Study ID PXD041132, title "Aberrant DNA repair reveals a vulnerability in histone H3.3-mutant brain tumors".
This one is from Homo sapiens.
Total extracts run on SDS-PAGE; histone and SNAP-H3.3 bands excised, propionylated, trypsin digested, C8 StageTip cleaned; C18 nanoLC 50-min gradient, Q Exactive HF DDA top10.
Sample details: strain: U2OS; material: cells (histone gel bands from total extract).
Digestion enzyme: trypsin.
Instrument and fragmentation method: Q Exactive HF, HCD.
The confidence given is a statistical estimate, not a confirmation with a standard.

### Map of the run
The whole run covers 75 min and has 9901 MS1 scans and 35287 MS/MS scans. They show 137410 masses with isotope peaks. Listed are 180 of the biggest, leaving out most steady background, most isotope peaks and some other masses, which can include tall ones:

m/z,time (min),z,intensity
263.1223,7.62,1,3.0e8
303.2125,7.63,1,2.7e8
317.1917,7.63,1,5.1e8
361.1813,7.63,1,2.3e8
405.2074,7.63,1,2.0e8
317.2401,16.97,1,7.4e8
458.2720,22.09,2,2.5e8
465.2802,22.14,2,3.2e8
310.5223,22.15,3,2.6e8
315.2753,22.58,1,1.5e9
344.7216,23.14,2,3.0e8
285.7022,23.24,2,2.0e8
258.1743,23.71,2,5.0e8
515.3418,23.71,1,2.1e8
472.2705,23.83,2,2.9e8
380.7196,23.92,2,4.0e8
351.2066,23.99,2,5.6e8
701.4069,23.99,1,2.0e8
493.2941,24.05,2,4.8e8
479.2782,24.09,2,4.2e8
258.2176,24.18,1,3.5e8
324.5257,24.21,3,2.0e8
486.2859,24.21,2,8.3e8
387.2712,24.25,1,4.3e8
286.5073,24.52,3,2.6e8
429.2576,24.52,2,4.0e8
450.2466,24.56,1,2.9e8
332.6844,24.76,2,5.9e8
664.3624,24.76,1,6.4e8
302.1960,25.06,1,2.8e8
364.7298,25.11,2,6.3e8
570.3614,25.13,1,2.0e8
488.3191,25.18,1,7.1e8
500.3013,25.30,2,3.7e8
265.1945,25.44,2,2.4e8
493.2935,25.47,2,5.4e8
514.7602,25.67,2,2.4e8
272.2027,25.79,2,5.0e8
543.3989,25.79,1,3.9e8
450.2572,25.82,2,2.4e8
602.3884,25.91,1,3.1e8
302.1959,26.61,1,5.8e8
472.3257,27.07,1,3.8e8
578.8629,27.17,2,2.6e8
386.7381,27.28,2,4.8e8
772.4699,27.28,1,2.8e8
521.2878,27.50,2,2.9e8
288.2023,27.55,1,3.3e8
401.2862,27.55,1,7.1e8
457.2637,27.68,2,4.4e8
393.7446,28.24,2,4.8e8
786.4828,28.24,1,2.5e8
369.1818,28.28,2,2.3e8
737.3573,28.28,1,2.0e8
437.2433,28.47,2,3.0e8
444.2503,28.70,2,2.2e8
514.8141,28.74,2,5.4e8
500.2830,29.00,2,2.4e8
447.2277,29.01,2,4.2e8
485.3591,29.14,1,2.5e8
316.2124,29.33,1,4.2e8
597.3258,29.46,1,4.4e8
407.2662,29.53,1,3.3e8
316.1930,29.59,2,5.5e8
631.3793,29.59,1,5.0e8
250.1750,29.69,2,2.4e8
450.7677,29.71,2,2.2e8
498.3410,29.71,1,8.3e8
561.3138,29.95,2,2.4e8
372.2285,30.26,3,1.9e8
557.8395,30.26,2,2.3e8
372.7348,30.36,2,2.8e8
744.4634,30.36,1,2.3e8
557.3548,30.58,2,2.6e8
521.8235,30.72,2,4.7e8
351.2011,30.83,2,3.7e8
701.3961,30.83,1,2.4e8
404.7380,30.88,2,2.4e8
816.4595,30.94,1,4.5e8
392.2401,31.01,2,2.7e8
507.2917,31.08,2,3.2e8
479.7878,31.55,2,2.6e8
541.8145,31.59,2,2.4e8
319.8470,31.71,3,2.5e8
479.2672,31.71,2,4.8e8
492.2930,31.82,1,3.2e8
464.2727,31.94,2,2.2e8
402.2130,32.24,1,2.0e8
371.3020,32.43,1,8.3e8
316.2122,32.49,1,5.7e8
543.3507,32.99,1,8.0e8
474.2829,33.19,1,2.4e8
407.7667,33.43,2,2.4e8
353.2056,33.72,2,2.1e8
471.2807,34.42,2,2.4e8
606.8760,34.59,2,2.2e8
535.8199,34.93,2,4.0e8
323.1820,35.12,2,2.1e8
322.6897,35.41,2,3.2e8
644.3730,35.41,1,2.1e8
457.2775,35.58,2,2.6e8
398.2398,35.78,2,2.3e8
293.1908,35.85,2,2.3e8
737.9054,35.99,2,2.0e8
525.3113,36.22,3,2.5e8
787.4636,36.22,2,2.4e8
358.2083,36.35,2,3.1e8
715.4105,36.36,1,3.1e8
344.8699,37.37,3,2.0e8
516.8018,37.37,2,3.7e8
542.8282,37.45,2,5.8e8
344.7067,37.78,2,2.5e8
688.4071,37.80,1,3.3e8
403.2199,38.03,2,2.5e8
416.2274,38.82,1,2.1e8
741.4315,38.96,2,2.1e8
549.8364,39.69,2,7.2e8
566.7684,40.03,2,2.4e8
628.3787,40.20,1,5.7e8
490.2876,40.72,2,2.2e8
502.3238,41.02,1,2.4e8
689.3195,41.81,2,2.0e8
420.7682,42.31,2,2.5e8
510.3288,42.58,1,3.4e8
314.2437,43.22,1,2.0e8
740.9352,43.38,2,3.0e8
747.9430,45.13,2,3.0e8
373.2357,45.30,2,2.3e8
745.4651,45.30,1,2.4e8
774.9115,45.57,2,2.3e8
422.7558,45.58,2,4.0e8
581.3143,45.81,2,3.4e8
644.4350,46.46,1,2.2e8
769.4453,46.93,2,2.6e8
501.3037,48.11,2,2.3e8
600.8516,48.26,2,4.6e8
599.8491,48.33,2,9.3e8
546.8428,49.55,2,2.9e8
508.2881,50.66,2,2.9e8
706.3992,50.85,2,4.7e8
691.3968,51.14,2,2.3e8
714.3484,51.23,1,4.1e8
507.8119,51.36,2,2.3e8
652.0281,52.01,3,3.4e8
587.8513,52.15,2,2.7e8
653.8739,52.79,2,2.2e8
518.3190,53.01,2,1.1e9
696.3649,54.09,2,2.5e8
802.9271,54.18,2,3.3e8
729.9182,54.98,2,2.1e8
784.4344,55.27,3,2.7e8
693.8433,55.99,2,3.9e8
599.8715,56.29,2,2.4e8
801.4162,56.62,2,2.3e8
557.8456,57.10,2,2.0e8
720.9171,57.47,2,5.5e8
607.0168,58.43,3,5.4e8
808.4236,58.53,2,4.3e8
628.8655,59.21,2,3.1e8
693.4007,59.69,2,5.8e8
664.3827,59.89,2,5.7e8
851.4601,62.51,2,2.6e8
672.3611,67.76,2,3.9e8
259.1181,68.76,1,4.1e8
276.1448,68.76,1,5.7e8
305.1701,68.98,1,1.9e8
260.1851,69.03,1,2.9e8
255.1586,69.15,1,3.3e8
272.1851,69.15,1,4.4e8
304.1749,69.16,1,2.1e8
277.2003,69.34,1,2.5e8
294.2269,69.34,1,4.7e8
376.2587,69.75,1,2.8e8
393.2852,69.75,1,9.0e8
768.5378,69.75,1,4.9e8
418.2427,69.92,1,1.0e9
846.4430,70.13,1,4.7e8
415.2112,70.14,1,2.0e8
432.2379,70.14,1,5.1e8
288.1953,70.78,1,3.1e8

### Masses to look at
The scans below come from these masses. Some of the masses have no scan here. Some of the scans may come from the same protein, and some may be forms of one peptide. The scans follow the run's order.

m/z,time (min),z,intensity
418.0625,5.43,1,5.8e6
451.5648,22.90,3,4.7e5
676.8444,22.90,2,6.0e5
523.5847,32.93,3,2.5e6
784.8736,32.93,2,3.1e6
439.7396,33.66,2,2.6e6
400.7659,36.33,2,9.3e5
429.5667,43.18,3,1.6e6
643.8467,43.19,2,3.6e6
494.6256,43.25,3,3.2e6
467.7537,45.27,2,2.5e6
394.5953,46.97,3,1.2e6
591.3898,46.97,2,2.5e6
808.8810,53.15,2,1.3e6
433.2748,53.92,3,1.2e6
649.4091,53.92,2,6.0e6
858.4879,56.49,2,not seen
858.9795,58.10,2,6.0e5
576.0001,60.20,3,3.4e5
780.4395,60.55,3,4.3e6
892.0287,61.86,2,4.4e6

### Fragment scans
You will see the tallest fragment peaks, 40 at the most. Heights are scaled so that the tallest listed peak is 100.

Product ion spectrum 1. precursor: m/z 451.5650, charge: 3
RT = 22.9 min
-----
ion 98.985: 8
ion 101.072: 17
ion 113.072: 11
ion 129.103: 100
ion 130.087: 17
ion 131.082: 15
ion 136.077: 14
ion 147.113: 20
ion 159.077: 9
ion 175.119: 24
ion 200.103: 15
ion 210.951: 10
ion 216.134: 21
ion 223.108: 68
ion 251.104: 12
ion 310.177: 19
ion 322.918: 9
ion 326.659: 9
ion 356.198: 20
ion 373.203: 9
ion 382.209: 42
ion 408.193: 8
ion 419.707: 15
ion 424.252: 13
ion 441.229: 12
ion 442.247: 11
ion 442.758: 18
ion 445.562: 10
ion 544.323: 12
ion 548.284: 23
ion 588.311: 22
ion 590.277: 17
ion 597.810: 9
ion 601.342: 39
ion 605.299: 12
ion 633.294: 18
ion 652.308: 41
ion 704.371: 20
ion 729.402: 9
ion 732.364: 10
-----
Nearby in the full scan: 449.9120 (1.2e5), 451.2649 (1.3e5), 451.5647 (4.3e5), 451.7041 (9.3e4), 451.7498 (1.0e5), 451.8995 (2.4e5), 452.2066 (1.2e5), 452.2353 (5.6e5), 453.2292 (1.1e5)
Labelled peaks: 147.113 (y1 +K) | 310.177 (y2 +Y) | 548.284 (y4 +TH) | 382.209 (y6^2 +SK) | 597.810 (y10^2) | 159.077 (b2 +GT) | 590.277 (b6) | 129.103 (y1-H2O) | 130.087 (y1-NH3) | 373.203 (y6-H2O^2) | 131.082 (a2) | 445.562 (precursor-H2O^3) | 136.077 (immonium Y)
Peptide: GTSKTDSKTHYK, highly likely
From: Serine/arginine-rich splicing factor 10 (SRSF10, O75494)

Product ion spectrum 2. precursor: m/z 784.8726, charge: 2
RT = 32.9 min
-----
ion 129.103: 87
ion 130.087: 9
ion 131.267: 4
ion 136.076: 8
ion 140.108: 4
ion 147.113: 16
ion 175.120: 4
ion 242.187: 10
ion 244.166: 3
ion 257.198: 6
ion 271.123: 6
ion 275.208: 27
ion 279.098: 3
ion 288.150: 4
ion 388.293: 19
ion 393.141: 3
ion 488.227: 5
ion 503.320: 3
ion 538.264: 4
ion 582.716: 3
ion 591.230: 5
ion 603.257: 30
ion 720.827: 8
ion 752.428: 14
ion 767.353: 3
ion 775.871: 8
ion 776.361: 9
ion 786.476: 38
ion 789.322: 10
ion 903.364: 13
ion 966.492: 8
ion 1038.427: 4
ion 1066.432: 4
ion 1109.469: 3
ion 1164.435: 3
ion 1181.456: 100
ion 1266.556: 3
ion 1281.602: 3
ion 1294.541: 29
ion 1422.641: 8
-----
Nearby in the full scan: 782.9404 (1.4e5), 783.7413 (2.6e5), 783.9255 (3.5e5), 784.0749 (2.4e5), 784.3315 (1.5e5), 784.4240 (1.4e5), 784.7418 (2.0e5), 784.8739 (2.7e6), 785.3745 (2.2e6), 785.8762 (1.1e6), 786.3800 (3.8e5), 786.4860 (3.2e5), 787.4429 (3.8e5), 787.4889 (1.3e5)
Labelled peaks: 147.113 (y1 +K) | 275.208 (y2 +K) | 388.293 (y3 +I) | 503.320 (y4 +D) | 966.492 (y8) | 1281.602 (y11 +AED) | 288.150 (b2 +MR) | 488.227 (b4 +AE) | 603.257 (b5 +D) | 789.322 (b7 +GE) | 903.364 (b8 +N) | 1066.432 (b9 +Y) | 1181.456 (b10 +D) | 591.230 (b10^2) | 1294.541 (b11 +I) | 1422.641 (b12 +K) | 129.103 (y1-H2O) | 130.087 (y1-NH3) | 257.198 (y2-H2O) | 271.123 (b2-NH3) | 1164.435 (b10-NH3) | 582.716 (b10-NH3^2) | 1038.427 (a9) | 775.871 (precursor-H2O^2) | 776.361 (precursor-NH3^2) | 242.187 (int(IK)) | 279.098 (int(YD)) | 393.141 (int(NYD)) | 136.076 (immonium Y)
Peptide: MRAEDGENYDIKK, almost certain
From: Tubulin-specific chaperone A (TBCA, O75347)

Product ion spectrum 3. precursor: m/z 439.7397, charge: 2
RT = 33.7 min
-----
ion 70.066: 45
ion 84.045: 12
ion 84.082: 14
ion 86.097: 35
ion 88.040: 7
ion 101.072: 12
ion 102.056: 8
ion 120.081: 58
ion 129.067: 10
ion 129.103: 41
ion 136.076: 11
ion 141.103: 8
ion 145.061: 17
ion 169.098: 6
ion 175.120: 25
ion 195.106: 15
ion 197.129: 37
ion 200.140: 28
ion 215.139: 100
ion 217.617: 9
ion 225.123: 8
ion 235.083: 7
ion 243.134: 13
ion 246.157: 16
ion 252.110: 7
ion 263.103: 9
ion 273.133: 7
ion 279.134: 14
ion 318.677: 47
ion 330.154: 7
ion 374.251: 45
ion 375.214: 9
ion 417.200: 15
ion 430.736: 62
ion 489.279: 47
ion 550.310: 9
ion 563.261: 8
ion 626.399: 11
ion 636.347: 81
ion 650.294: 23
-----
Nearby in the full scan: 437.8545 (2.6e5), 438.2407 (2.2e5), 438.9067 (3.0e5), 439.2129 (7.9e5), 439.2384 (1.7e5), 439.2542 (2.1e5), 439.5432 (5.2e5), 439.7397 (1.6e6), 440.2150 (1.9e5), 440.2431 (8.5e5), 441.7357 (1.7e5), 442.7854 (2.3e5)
Labelled peaks: 175.120 (y1 +R) | 246.157 (y2 +A) | 374.251 (y3 +K) | 489.279 (y4 +D) | 636.347 (y5 +F) | 318.677 (y5^2) | 243.134 (b2 +EI) | 225.123 (b2-H2O) | 102.056 (a1) | 215.139 (a2) | 430.736 (precursor-H2O^2) | 200.140 (int(KA)) | 263.103 (int(FD)) | 84.045 (immonium E-H2O) | 84.082 (immonium K-NH3) | 86.097 (immonium L/I) | 88.040 (immonium D) | 120.081 (immonium F)
Peptide: EIFDKAR, almost certain
From: Transitional endoplasmic reticulum ATPase (VCP, P55072)

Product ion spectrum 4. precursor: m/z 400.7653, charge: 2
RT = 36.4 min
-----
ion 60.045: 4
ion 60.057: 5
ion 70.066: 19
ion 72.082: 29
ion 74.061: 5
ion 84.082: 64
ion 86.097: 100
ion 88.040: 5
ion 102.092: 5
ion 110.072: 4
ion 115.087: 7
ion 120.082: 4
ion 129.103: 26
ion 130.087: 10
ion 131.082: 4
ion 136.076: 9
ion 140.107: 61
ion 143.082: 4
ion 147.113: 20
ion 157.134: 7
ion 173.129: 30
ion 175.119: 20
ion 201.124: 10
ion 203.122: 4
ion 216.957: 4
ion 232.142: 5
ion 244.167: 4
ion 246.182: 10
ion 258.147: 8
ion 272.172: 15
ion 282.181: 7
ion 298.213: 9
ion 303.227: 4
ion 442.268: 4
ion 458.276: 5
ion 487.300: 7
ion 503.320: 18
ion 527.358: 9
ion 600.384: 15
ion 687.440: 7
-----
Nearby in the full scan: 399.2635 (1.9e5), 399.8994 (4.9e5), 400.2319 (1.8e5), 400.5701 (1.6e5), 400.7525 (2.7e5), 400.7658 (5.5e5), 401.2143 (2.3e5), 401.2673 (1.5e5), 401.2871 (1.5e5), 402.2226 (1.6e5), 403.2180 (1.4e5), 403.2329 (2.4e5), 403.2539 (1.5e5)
Labelled peaks: 147.113 (y1 +K) | 246.182 (y2 +V) | 503.320 (y5 +TGV) | 687.440 (y6 +K[+56.0262]) | 298.213 (b2 +IK[+56.0262]) | 129.103 (y1-H2O) | 130.087 (y1-NH3) | 258.147 (int(TGV)) | 442.268 (int(K[+56.0262]TGV)) | 72.082 (immonium V) | 74.061 (immonium T) | 84.082 (immonium K-NH3) | 86.097 (immonium L/I)
Peptide: IK[+56.0262]TGVVK, highly likely
From: Tubulin-specific chaperone A (TBCA, O75347)

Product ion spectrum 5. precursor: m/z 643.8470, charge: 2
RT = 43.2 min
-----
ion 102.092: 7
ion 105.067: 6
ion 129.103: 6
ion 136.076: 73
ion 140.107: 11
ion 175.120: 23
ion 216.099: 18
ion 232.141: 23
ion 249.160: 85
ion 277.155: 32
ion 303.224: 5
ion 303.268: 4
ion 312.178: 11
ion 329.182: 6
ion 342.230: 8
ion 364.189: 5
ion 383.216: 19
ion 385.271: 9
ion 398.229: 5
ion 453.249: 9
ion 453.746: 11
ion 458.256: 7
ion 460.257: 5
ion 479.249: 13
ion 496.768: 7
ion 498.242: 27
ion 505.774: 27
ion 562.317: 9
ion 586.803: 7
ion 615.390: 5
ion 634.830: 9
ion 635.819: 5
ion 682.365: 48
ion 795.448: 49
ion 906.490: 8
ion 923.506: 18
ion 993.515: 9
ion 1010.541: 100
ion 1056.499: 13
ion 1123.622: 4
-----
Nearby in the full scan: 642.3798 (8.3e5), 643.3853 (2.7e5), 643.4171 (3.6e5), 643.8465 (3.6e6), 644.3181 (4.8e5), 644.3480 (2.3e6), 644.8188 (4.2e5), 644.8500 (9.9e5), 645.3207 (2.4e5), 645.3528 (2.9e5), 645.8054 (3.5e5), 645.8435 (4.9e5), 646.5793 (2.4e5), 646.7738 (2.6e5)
Labelled peaks: 175.120 (y1 +R) | 312.178 (y2 +H) | 383.216 (y3 +A) | 498.242 (y4 +D) | 682.365 (y5 +K[+56.0262]) | 795.448 (y6 +L) | 398.229 (y6^2) | 923.506 (y7 +Q) | 1010.541 (y8 +S) | 505.774 (y8^2) | 1123.622 (y9 +L) | 562.317 (y9^2) | 277.155 (b2 +YL) | 364.189 (b3 +S) | 906.490 (y7-NH3) | 453.249 (y7-H2O^2) | 453.746 (y7-NH3^2) | 993.515 (y8-NH3) | 496.768 (y8-H2O^2) | 249.160 (a2) | 216.099 (int(SQ)) | 329.182 (int(LSQ)) | 136.076 (immonium Y)
Peptide: YLSQLK[+56.0262]DAHR, highly likely
From: Coatomer subunit epsilon (COPE, O14579)

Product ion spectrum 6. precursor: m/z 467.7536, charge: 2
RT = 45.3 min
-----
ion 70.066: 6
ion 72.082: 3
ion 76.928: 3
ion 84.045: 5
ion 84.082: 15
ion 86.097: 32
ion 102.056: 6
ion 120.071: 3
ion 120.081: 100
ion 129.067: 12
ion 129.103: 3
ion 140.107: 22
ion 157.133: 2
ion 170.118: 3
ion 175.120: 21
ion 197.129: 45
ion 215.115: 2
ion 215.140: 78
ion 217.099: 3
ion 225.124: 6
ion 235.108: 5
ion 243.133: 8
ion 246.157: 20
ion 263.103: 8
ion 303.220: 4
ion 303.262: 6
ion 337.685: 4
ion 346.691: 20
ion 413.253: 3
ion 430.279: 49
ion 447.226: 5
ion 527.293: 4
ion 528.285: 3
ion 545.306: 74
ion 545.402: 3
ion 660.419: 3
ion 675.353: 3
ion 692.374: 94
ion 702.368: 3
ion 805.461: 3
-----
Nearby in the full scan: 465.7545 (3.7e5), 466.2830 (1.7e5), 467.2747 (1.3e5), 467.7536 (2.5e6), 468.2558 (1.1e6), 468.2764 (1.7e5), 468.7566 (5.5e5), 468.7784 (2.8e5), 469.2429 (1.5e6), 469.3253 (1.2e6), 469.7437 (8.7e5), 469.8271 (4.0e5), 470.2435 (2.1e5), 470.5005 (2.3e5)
Compared with scan 3, the neutral mass is about 56.03 Da heavier. The peaks in common include scan 3's b2, y1 and y2. Shifted by that mass, divided by the ion's charge: that scan's y3 to 430.279, y4 to 545.306, y5 to 692.374, y5^2 to 346.691.
Labelled peaks: 175.120 (y1 +R) | 246.157 (y2 +A) | 430.279 (y3 +K[+56.0262]) | 545.306 (y4 +D) | 692.374 (y5 +F) | 346.691 (y5^2) | 805.461 (y6 +I) | 243.133 (b2 +EI) | 413.253 (y3-NH3) | 527.293 (y4-H2O) | 528.285 (y4-NH3) | 675.353 (y5-NH3) | 337.685 (y5-H2O^2) | 225.124 (b2-H2O) | 102.056 (a1) | 215.140 (a2) | 235.108 (int(FD-CO)) | 263.103 (int(FD)) | 447.226 (int(FDK[+56.0262])) | 84.045 (immonium E-H2O) | 86.097 (immonium L/I) | 120.081 (immonium F)
Peptide: EIFDK[+56.0262]AR, highly likely
From: Transitional endoplasmic reticulum ATPase (VCP, P55072)

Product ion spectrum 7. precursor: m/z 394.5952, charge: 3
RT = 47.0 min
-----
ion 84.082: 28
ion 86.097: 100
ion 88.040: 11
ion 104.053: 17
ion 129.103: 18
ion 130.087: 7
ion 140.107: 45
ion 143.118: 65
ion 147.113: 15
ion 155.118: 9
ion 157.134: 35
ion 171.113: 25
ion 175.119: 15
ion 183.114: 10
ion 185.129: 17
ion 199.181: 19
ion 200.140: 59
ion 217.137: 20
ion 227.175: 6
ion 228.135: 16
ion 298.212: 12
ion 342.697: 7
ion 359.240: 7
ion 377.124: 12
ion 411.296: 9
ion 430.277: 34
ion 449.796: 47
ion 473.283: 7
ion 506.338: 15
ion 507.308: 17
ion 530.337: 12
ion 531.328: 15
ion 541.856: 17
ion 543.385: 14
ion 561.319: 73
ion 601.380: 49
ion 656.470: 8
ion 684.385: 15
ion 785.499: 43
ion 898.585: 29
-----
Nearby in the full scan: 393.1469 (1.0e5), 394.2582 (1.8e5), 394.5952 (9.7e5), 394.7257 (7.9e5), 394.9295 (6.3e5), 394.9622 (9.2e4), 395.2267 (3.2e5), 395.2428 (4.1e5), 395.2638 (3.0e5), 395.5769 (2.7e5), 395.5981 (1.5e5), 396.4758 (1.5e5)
Labelled peaks: 147.113 (y1 +K) | 530.337 (y4 +NLR) | 601.380 (y5 +A) | 785.499 (y6 +K[+56.0262]) | 898.585 (y7 +L) | 449.796 (y7^2) | 506.338 (y8^2 +I) | 541.856 (y9^2 +A) | 171.113 (b2 +VA) | 129.103 (y1-H2O) | 130.087 (y1-NH3) | 200.140 (y3-NH3^2) | 143.118 (a2) | 157.134 (int(AI-CO)) | 185.129 (int(AI)) | 199.181 (int(IL-CO)) | 227.175 (int(IL)) | 228.135 (int(NL)) | 298.212 (int(LK[+56.0262])) | 411.296 (int(ILK[+56.0262])) | 84.082 (immonium K-NH3) | 86.097 (immonium L/I)
Peptide: VAILK[+56.0262]ANLRK, highly likely
From: Transitional endoplasmic reticulum ATPase (VCP, P55072)

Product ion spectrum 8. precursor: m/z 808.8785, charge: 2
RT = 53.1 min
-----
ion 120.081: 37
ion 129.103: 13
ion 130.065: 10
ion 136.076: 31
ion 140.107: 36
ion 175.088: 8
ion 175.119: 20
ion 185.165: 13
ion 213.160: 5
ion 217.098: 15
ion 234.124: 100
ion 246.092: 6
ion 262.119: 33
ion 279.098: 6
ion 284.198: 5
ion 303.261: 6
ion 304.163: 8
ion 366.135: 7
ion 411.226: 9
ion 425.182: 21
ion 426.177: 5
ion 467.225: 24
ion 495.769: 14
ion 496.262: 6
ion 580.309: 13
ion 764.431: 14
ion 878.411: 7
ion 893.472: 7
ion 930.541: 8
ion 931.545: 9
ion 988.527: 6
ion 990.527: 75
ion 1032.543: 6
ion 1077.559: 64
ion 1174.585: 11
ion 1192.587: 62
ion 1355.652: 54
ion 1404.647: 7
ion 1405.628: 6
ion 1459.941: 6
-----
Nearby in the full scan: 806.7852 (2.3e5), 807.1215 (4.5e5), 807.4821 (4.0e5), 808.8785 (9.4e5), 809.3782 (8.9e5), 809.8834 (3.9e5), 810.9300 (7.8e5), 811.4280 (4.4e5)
Labelled peaks: nothing assigned
Peptide: no peptide assigned

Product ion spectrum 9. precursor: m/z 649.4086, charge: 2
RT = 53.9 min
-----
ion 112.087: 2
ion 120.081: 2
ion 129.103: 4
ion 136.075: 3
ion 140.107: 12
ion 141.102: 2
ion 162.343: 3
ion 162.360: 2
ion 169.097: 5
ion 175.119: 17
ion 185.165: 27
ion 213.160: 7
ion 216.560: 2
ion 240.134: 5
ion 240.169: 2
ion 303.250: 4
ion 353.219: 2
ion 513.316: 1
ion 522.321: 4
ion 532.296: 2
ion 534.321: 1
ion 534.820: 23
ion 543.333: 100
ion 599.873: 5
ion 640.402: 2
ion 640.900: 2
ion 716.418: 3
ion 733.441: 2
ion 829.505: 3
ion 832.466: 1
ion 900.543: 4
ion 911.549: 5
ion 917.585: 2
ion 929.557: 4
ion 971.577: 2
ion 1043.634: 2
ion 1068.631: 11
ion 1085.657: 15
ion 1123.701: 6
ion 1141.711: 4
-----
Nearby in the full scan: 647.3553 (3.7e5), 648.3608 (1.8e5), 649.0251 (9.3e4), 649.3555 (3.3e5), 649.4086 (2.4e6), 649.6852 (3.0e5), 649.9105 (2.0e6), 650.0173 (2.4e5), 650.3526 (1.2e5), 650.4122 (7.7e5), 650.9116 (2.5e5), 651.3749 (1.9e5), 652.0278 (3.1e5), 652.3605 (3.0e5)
Labelled peaks: 175.119 (y1 +R) | 733.441 (y5) | 1085.657 (y9) | 543.333 (y9^2) | 599.873 (y10^2 +I) | 213.160 (b2 +VI) | 1123.701 (b10) | 532.296 (y4-NH3) | 716.418 (y5-NH3) | 829.505 (y6-NH3) | 900.543 (y7-NH3) | 971.577 (y8-NH3) | 1068.631 (y9-NH3) | 534.820 (y9-NH3^2) | 185.165 (a2) | 640.402 (precursor-H2O^2) | 640.900 (precursor-NH3^2) | 141.102 (int(PA-CO)) | 169.097 (int(PA)) | 240.134 (int(PAA)) | 353.219 (int(IPAA)) | 112.087 (immonium R-NH3) | 120.081 (immonium F)
Peptide: VIPAALK[+56.0262]AFRR, highly likely
From: Haloacid dehalogenase-like hydrolase domain-containing 5 (HDHD5, Q9BXW7)

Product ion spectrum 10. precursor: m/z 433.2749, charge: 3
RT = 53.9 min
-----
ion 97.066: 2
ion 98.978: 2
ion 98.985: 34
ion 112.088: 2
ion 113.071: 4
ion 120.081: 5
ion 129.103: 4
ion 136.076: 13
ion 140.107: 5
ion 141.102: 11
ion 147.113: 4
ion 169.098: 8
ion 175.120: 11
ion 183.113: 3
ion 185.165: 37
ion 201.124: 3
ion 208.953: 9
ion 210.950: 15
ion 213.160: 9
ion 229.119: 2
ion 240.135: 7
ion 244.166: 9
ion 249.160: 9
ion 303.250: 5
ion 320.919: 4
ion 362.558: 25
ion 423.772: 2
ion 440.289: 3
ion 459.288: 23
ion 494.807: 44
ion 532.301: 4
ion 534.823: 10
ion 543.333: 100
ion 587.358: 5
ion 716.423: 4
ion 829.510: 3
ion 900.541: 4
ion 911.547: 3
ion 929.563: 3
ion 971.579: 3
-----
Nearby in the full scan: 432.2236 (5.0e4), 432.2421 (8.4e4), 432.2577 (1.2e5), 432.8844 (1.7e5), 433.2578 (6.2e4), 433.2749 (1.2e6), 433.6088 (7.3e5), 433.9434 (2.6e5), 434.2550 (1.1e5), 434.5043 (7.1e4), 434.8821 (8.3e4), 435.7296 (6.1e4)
The same neutral mass as scan 9, in a different charge state and at about the same time. Recurring here: scan 9's b2, y1 and y9^2.
Labelled peaks: 175.120 (y1 +R) | 423.772 (y6^2) | 459.288 (y7^2 +A) | 494.807 (y8^2 +A) | 543.333 (y9^2 +P) | 362.558 (y9^3) | 213.160 (b2 +VI) | 532.301 (y4-NH3) | 716.423 (y5-NH3) | 829.510 (y6-NH3) | 900.541 (y7-NH3) | 971.579 (y8-NH3) | 534.823 (y9-NH3^2) | 185.165 (a2) | 141.102 (int(PA-CO)) | 169.098 (int(PA)) | 240.135 (int(PAA)) | 440.289 (int(AALK[+56.0262])) | 112.088 (immonium R-NH3) | 120.081 (immonium F)
Peptide: VIPAALK[+56.0262]AFRR, highly likely
From: Haloacid dehalogenase-like hydrolase domain-containing 5 (HDHD5, Q9BXW7)

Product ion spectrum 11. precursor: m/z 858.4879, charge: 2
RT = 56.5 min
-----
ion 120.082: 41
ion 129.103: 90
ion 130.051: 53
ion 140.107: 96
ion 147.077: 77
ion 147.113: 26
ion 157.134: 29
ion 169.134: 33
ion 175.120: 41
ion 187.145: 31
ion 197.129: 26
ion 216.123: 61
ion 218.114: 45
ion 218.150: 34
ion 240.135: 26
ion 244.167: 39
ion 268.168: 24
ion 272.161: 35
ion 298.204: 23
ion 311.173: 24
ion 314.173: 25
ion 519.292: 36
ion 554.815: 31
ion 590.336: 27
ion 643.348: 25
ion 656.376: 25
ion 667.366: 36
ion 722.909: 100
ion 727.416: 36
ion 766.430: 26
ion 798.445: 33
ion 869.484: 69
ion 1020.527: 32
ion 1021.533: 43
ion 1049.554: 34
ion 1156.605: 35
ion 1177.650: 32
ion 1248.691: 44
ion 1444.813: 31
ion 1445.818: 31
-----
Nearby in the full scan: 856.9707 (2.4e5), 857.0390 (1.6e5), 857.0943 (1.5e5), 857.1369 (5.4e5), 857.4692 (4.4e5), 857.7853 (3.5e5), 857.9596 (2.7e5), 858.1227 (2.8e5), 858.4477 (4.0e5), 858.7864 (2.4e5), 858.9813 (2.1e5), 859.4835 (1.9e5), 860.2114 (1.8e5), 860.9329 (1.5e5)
Labelled peaks: 147.113 (y1 +K) | 218.150 (y2 +A) | 1049.554 (y9) | 1177.650 (y10 +K) | 1248.691 (y11 +A) | 1444.813 (y13 +PV) | 722.909 (y13^2) | 766.430 (y14^2 +S) | 272.161 (b2 +K[+56.0262]S) | 129.103 (y1-H2O) | 157.134 (a1) | 244.167 (a2) | 268.168 (int(PVA)) | 120.082 (immonium F) | 1445.818 (y13 M+1)
Peptide: K[+56.0262]SPVAKDVDLEFLAK, highly likely
From: Transitional endoplasmic reticulum ATPase (VCP, P55072)

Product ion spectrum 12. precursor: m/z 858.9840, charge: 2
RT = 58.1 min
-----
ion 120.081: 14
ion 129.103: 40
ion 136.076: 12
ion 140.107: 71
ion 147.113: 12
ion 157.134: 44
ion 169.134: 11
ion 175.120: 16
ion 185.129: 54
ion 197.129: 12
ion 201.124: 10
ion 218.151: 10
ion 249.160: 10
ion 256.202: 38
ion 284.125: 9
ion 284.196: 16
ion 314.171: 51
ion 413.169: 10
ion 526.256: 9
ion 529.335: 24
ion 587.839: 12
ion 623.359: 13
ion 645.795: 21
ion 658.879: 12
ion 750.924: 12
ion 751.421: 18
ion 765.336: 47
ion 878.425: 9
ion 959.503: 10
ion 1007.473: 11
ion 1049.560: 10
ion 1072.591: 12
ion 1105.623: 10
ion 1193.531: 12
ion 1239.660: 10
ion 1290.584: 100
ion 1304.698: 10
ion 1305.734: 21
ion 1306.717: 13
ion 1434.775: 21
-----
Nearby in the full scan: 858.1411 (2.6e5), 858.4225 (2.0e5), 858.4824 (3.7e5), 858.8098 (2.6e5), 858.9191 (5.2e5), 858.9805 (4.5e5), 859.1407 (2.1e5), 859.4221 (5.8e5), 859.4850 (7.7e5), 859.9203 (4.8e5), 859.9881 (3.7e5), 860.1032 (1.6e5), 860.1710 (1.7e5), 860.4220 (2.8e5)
Labelled peaks: 147.113 (y1 +K) | 218.151 (y2 +A) | 1049.560 (y9) | 1304.698 (y11 +AK[+56.0262]) | 750.924 (y13^2 +PV) | 129.103 (y1-H2O) | 201.124 (y2-NH3) | 120.081 (immonium F) | 751.421 (y13^2 M+1)
Peptide: KSPVAK[+56.0262]DVDLEFLAK selected as M+1, less likely
From: Transitional endoplasmic reticulum ATPase (VCP, P55072), if the peptide is right

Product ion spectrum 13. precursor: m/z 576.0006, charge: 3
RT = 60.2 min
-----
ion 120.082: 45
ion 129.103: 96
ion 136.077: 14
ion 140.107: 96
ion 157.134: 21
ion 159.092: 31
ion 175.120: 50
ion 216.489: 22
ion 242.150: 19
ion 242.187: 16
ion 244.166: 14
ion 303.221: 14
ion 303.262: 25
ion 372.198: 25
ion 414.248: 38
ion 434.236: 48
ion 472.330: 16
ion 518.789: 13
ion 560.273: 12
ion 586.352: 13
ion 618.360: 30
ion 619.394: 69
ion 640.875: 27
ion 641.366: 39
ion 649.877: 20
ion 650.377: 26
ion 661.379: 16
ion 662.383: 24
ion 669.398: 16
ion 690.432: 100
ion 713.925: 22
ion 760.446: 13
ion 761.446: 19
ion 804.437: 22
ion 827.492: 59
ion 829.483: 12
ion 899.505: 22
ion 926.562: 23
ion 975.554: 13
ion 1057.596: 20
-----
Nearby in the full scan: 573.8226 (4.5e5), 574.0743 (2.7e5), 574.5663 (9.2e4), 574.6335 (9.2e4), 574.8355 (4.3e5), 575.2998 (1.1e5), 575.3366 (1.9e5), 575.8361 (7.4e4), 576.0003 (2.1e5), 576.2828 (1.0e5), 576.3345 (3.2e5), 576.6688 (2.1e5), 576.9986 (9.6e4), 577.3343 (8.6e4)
Labelled peaks: 175.120 (y1 +R) | 472.330 (y3 +IK[+56.0262]) | 619.394 (y4 +F) | 690.432 (y5 +A) | 827.492 (y6 +H) | 414.248 (y6^2) | 926.562 (y7 +V) | 1057.596 (y8 +M) | 649.877 (y10^2 +QL) | 713.925 (y11^2 +K) | 669.398 (b6) | 899.505 (b8 +MV) | 518.789 (b9^2 +H) | 641.366 (y10-NH3^2) | 242.150 (int(QL)) | 242.187 (int(LK)) | 120.082 (immonium F) | 650.377 (y10^2 M+1)
Peptide: ADLKQLMVHAFIK[+56.0262]R, highly likely
From: Dual specificity mitogen-activated protein kinase kinase 1 (MAP2K1, Q02750)

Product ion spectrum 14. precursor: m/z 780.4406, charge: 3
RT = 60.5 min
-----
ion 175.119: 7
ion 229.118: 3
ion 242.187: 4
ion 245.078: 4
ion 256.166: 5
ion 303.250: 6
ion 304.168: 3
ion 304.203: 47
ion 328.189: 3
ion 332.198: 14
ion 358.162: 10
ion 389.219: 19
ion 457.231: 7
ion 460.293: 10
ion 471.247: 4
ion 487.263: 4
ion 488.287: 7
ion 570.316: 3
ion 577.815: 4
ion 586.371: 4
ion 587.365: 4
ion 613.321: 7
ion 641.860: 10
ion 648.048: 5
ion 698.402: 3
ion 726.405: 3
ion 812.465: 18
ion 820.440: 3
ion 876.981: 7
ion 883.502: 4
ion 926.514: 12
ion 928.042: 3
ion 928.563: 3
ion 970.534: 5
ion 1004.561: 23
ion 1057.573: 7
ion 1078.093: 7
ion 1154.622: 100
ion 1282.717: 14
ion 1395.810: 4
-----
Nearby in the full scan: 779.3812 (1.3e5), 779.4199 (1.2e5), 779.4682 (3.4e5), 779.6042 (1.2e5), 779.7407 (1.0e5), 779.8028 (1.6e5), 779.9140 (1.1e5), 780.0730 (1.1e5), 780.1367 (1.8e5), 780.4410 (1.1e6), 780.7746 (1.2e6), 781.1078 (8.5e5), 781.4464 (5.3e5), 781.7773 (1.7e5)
Labelled peaks: 175.119 (y1 +R) | 586.371 (y5) | 812.465 (y7 +PE) | 883.502 (y8 +A) | 970.534 (y9 +S) | 1154.622 (y11 +PS) | 577.815 (y11^2) | 641.860 (y12^2 +K) | 1395.810 (y13 +I) | 698.402 (y13^2) | 820.440 (y15^2 +DE) | 876.981 (y16^2 +L) | 926.514 (y17^2 +V) | 1004.561 (y19^2 +GV) | 1078.093 (y20^2 +F) | 332.198 (b2 +K[+56.0262]F) | 389.219 (b3 +G) | 488.287 (b4 +V) | 304.203 (a2) | 460.293 (a4) | 229.118 (int(LD)) | 242.187 (int(IK)) | 245.078 (int(DE)) | 256.166 (int(GVV)) | 304.168 (int(FGV)) | 328.189 (int(VLD)) | 358.162 (int(LDE)) | 457.231 (int(VLDE)) | 471.247 (int(LDEI))
Peptide: K[+56.0262]FGVVLDEIKPSSAPELQAVR, highly likely
From: Coatomer subunit epsilon (COPE, O14579)

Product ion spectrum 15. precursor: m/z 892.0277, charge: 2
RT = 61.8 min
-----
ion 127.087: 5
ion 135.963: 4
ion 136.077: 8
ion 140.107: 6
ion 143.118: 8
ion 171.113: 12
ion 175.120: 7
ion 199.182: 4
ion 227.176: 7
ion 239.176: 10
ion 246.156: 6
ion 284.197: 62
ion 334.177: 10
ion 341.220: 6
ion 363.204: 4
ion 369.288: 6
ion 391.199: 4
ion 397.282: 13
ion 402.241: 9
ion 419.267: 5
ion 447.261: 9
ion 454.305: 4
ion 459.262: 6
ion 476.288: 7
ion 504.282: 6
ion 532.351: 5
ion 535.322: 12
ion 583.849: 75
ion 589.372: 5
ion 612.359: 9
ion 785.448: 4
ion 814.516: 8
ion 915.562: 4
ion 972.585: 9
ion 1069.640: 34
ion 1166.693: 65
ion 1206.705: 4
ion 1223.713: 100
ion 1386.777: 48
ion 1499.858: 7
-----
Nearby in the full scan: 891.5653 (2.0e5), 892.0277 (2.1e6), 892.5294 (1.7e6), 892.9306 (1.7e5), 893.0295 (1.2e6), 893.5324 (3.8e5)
Labelled peaks: 175.120 (y1 +R) | 246.156 (y2 +A) | 814.516 (y7) | 915.562 (y8 +T) | 972.585 (y9 +G) | 1069.640 (y10 +P) | 535.322 (y10^2) | 1166.693 (y11 +P) | 583.849 (y11^2) | 1223.713 (y12 +G) | 612.359 (y12^2) | 1386.777 (y13 +Y) | 1499.858 (y14 +L) | 171.113 (b2 +GI) | 284.197 (b3 +L) | 397.282 (b4 +L) | 143.118 (a2) | 369.288 (a4) | 199.182 (int(IL-CO)) | 227.176 (int(IL)) | 334.177 (int(LYG)) | 447.261 (int(LLYG)) | 136.077 (immonium Y)
Peptide: GILLYGPPGTGK[+56.0262]TLIAR, highly likely
From: Transitional endoplasmic reticulum ATPase (VCP, P55072)

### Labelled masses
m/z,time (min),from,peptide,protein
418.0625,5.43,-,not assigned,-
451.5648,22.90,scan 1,GTSKTDSKTHYK,SRSF10
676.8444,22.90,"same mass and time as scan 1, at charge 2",GTSKTDSKTHYK,SRSF10
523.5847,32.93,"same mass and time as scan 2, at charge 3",MRAEDGENYDIKK,TBCA
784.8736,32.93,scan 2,MRAEDGENYDIKK,TBCA
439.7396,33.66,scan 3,EIFDKAR,VCP
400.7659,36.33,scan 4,IK[+56.0262]TGVVK,TBCA
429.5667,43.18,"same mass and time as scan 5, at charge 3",YLSQLK[+56.0262]DAHR,COPE
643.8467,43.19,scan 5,YLSQLK[+56.0262]DAHR,COPE
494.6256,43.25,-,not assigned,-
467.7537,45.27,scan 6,EIFDK[+56.0262]AR,VCP
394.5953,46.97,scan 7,VAILK[+56.0262]ANLRK,VCP
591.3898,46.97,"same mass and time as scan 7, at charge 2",VAILK[+56.0262]ANLRK,VCP
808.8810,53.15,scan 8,not assigned,-
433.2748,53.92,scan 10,VIPAALK[+56.0262]AFRR,HDHD5
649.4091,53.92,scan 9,VIPAALK[+56.0262]AFRR,HDHD5
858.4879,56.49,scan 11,K[+56.0262]SPVAKDVDLEFLAK,VCP
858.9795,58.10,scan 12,KSPVAK[+56.0262]DVDLEFLAK selected as M+1 (only a guess),"VCP, if the peptide is right"
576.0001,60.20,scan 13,ADLKQLMVHAFIK[+56.0262]R,MAP2K1
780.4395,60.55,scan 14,K[+56.0262]FGVVLDEIKPSSAPELQAVR,COPE
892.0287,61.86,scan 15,GILLYGPPGTGK[+56.0262]TLIAR,VCP

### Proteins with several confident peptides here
- Scans 2 and 4: 2 peptides of Tubulin-specific chaperone A (TBCA, O75347). These scans cover residues 11-17 and 40-52 of its 108 residues.
- Scans 3, 6, 7, 11 and 15: 4 peptides of Transitional endoplasmic reticulum ATPase (VCP, P55072). These scans cover residues 240-256, 561-567 and 654-677 of its 806 residues. Scan 12 may belong here too.
- Scans 5 and 14: 2 peptides of Coatomer subunit epsilon (COPE, O14579). These scans cover residues 65-85 and 273-282 of its 308 residues.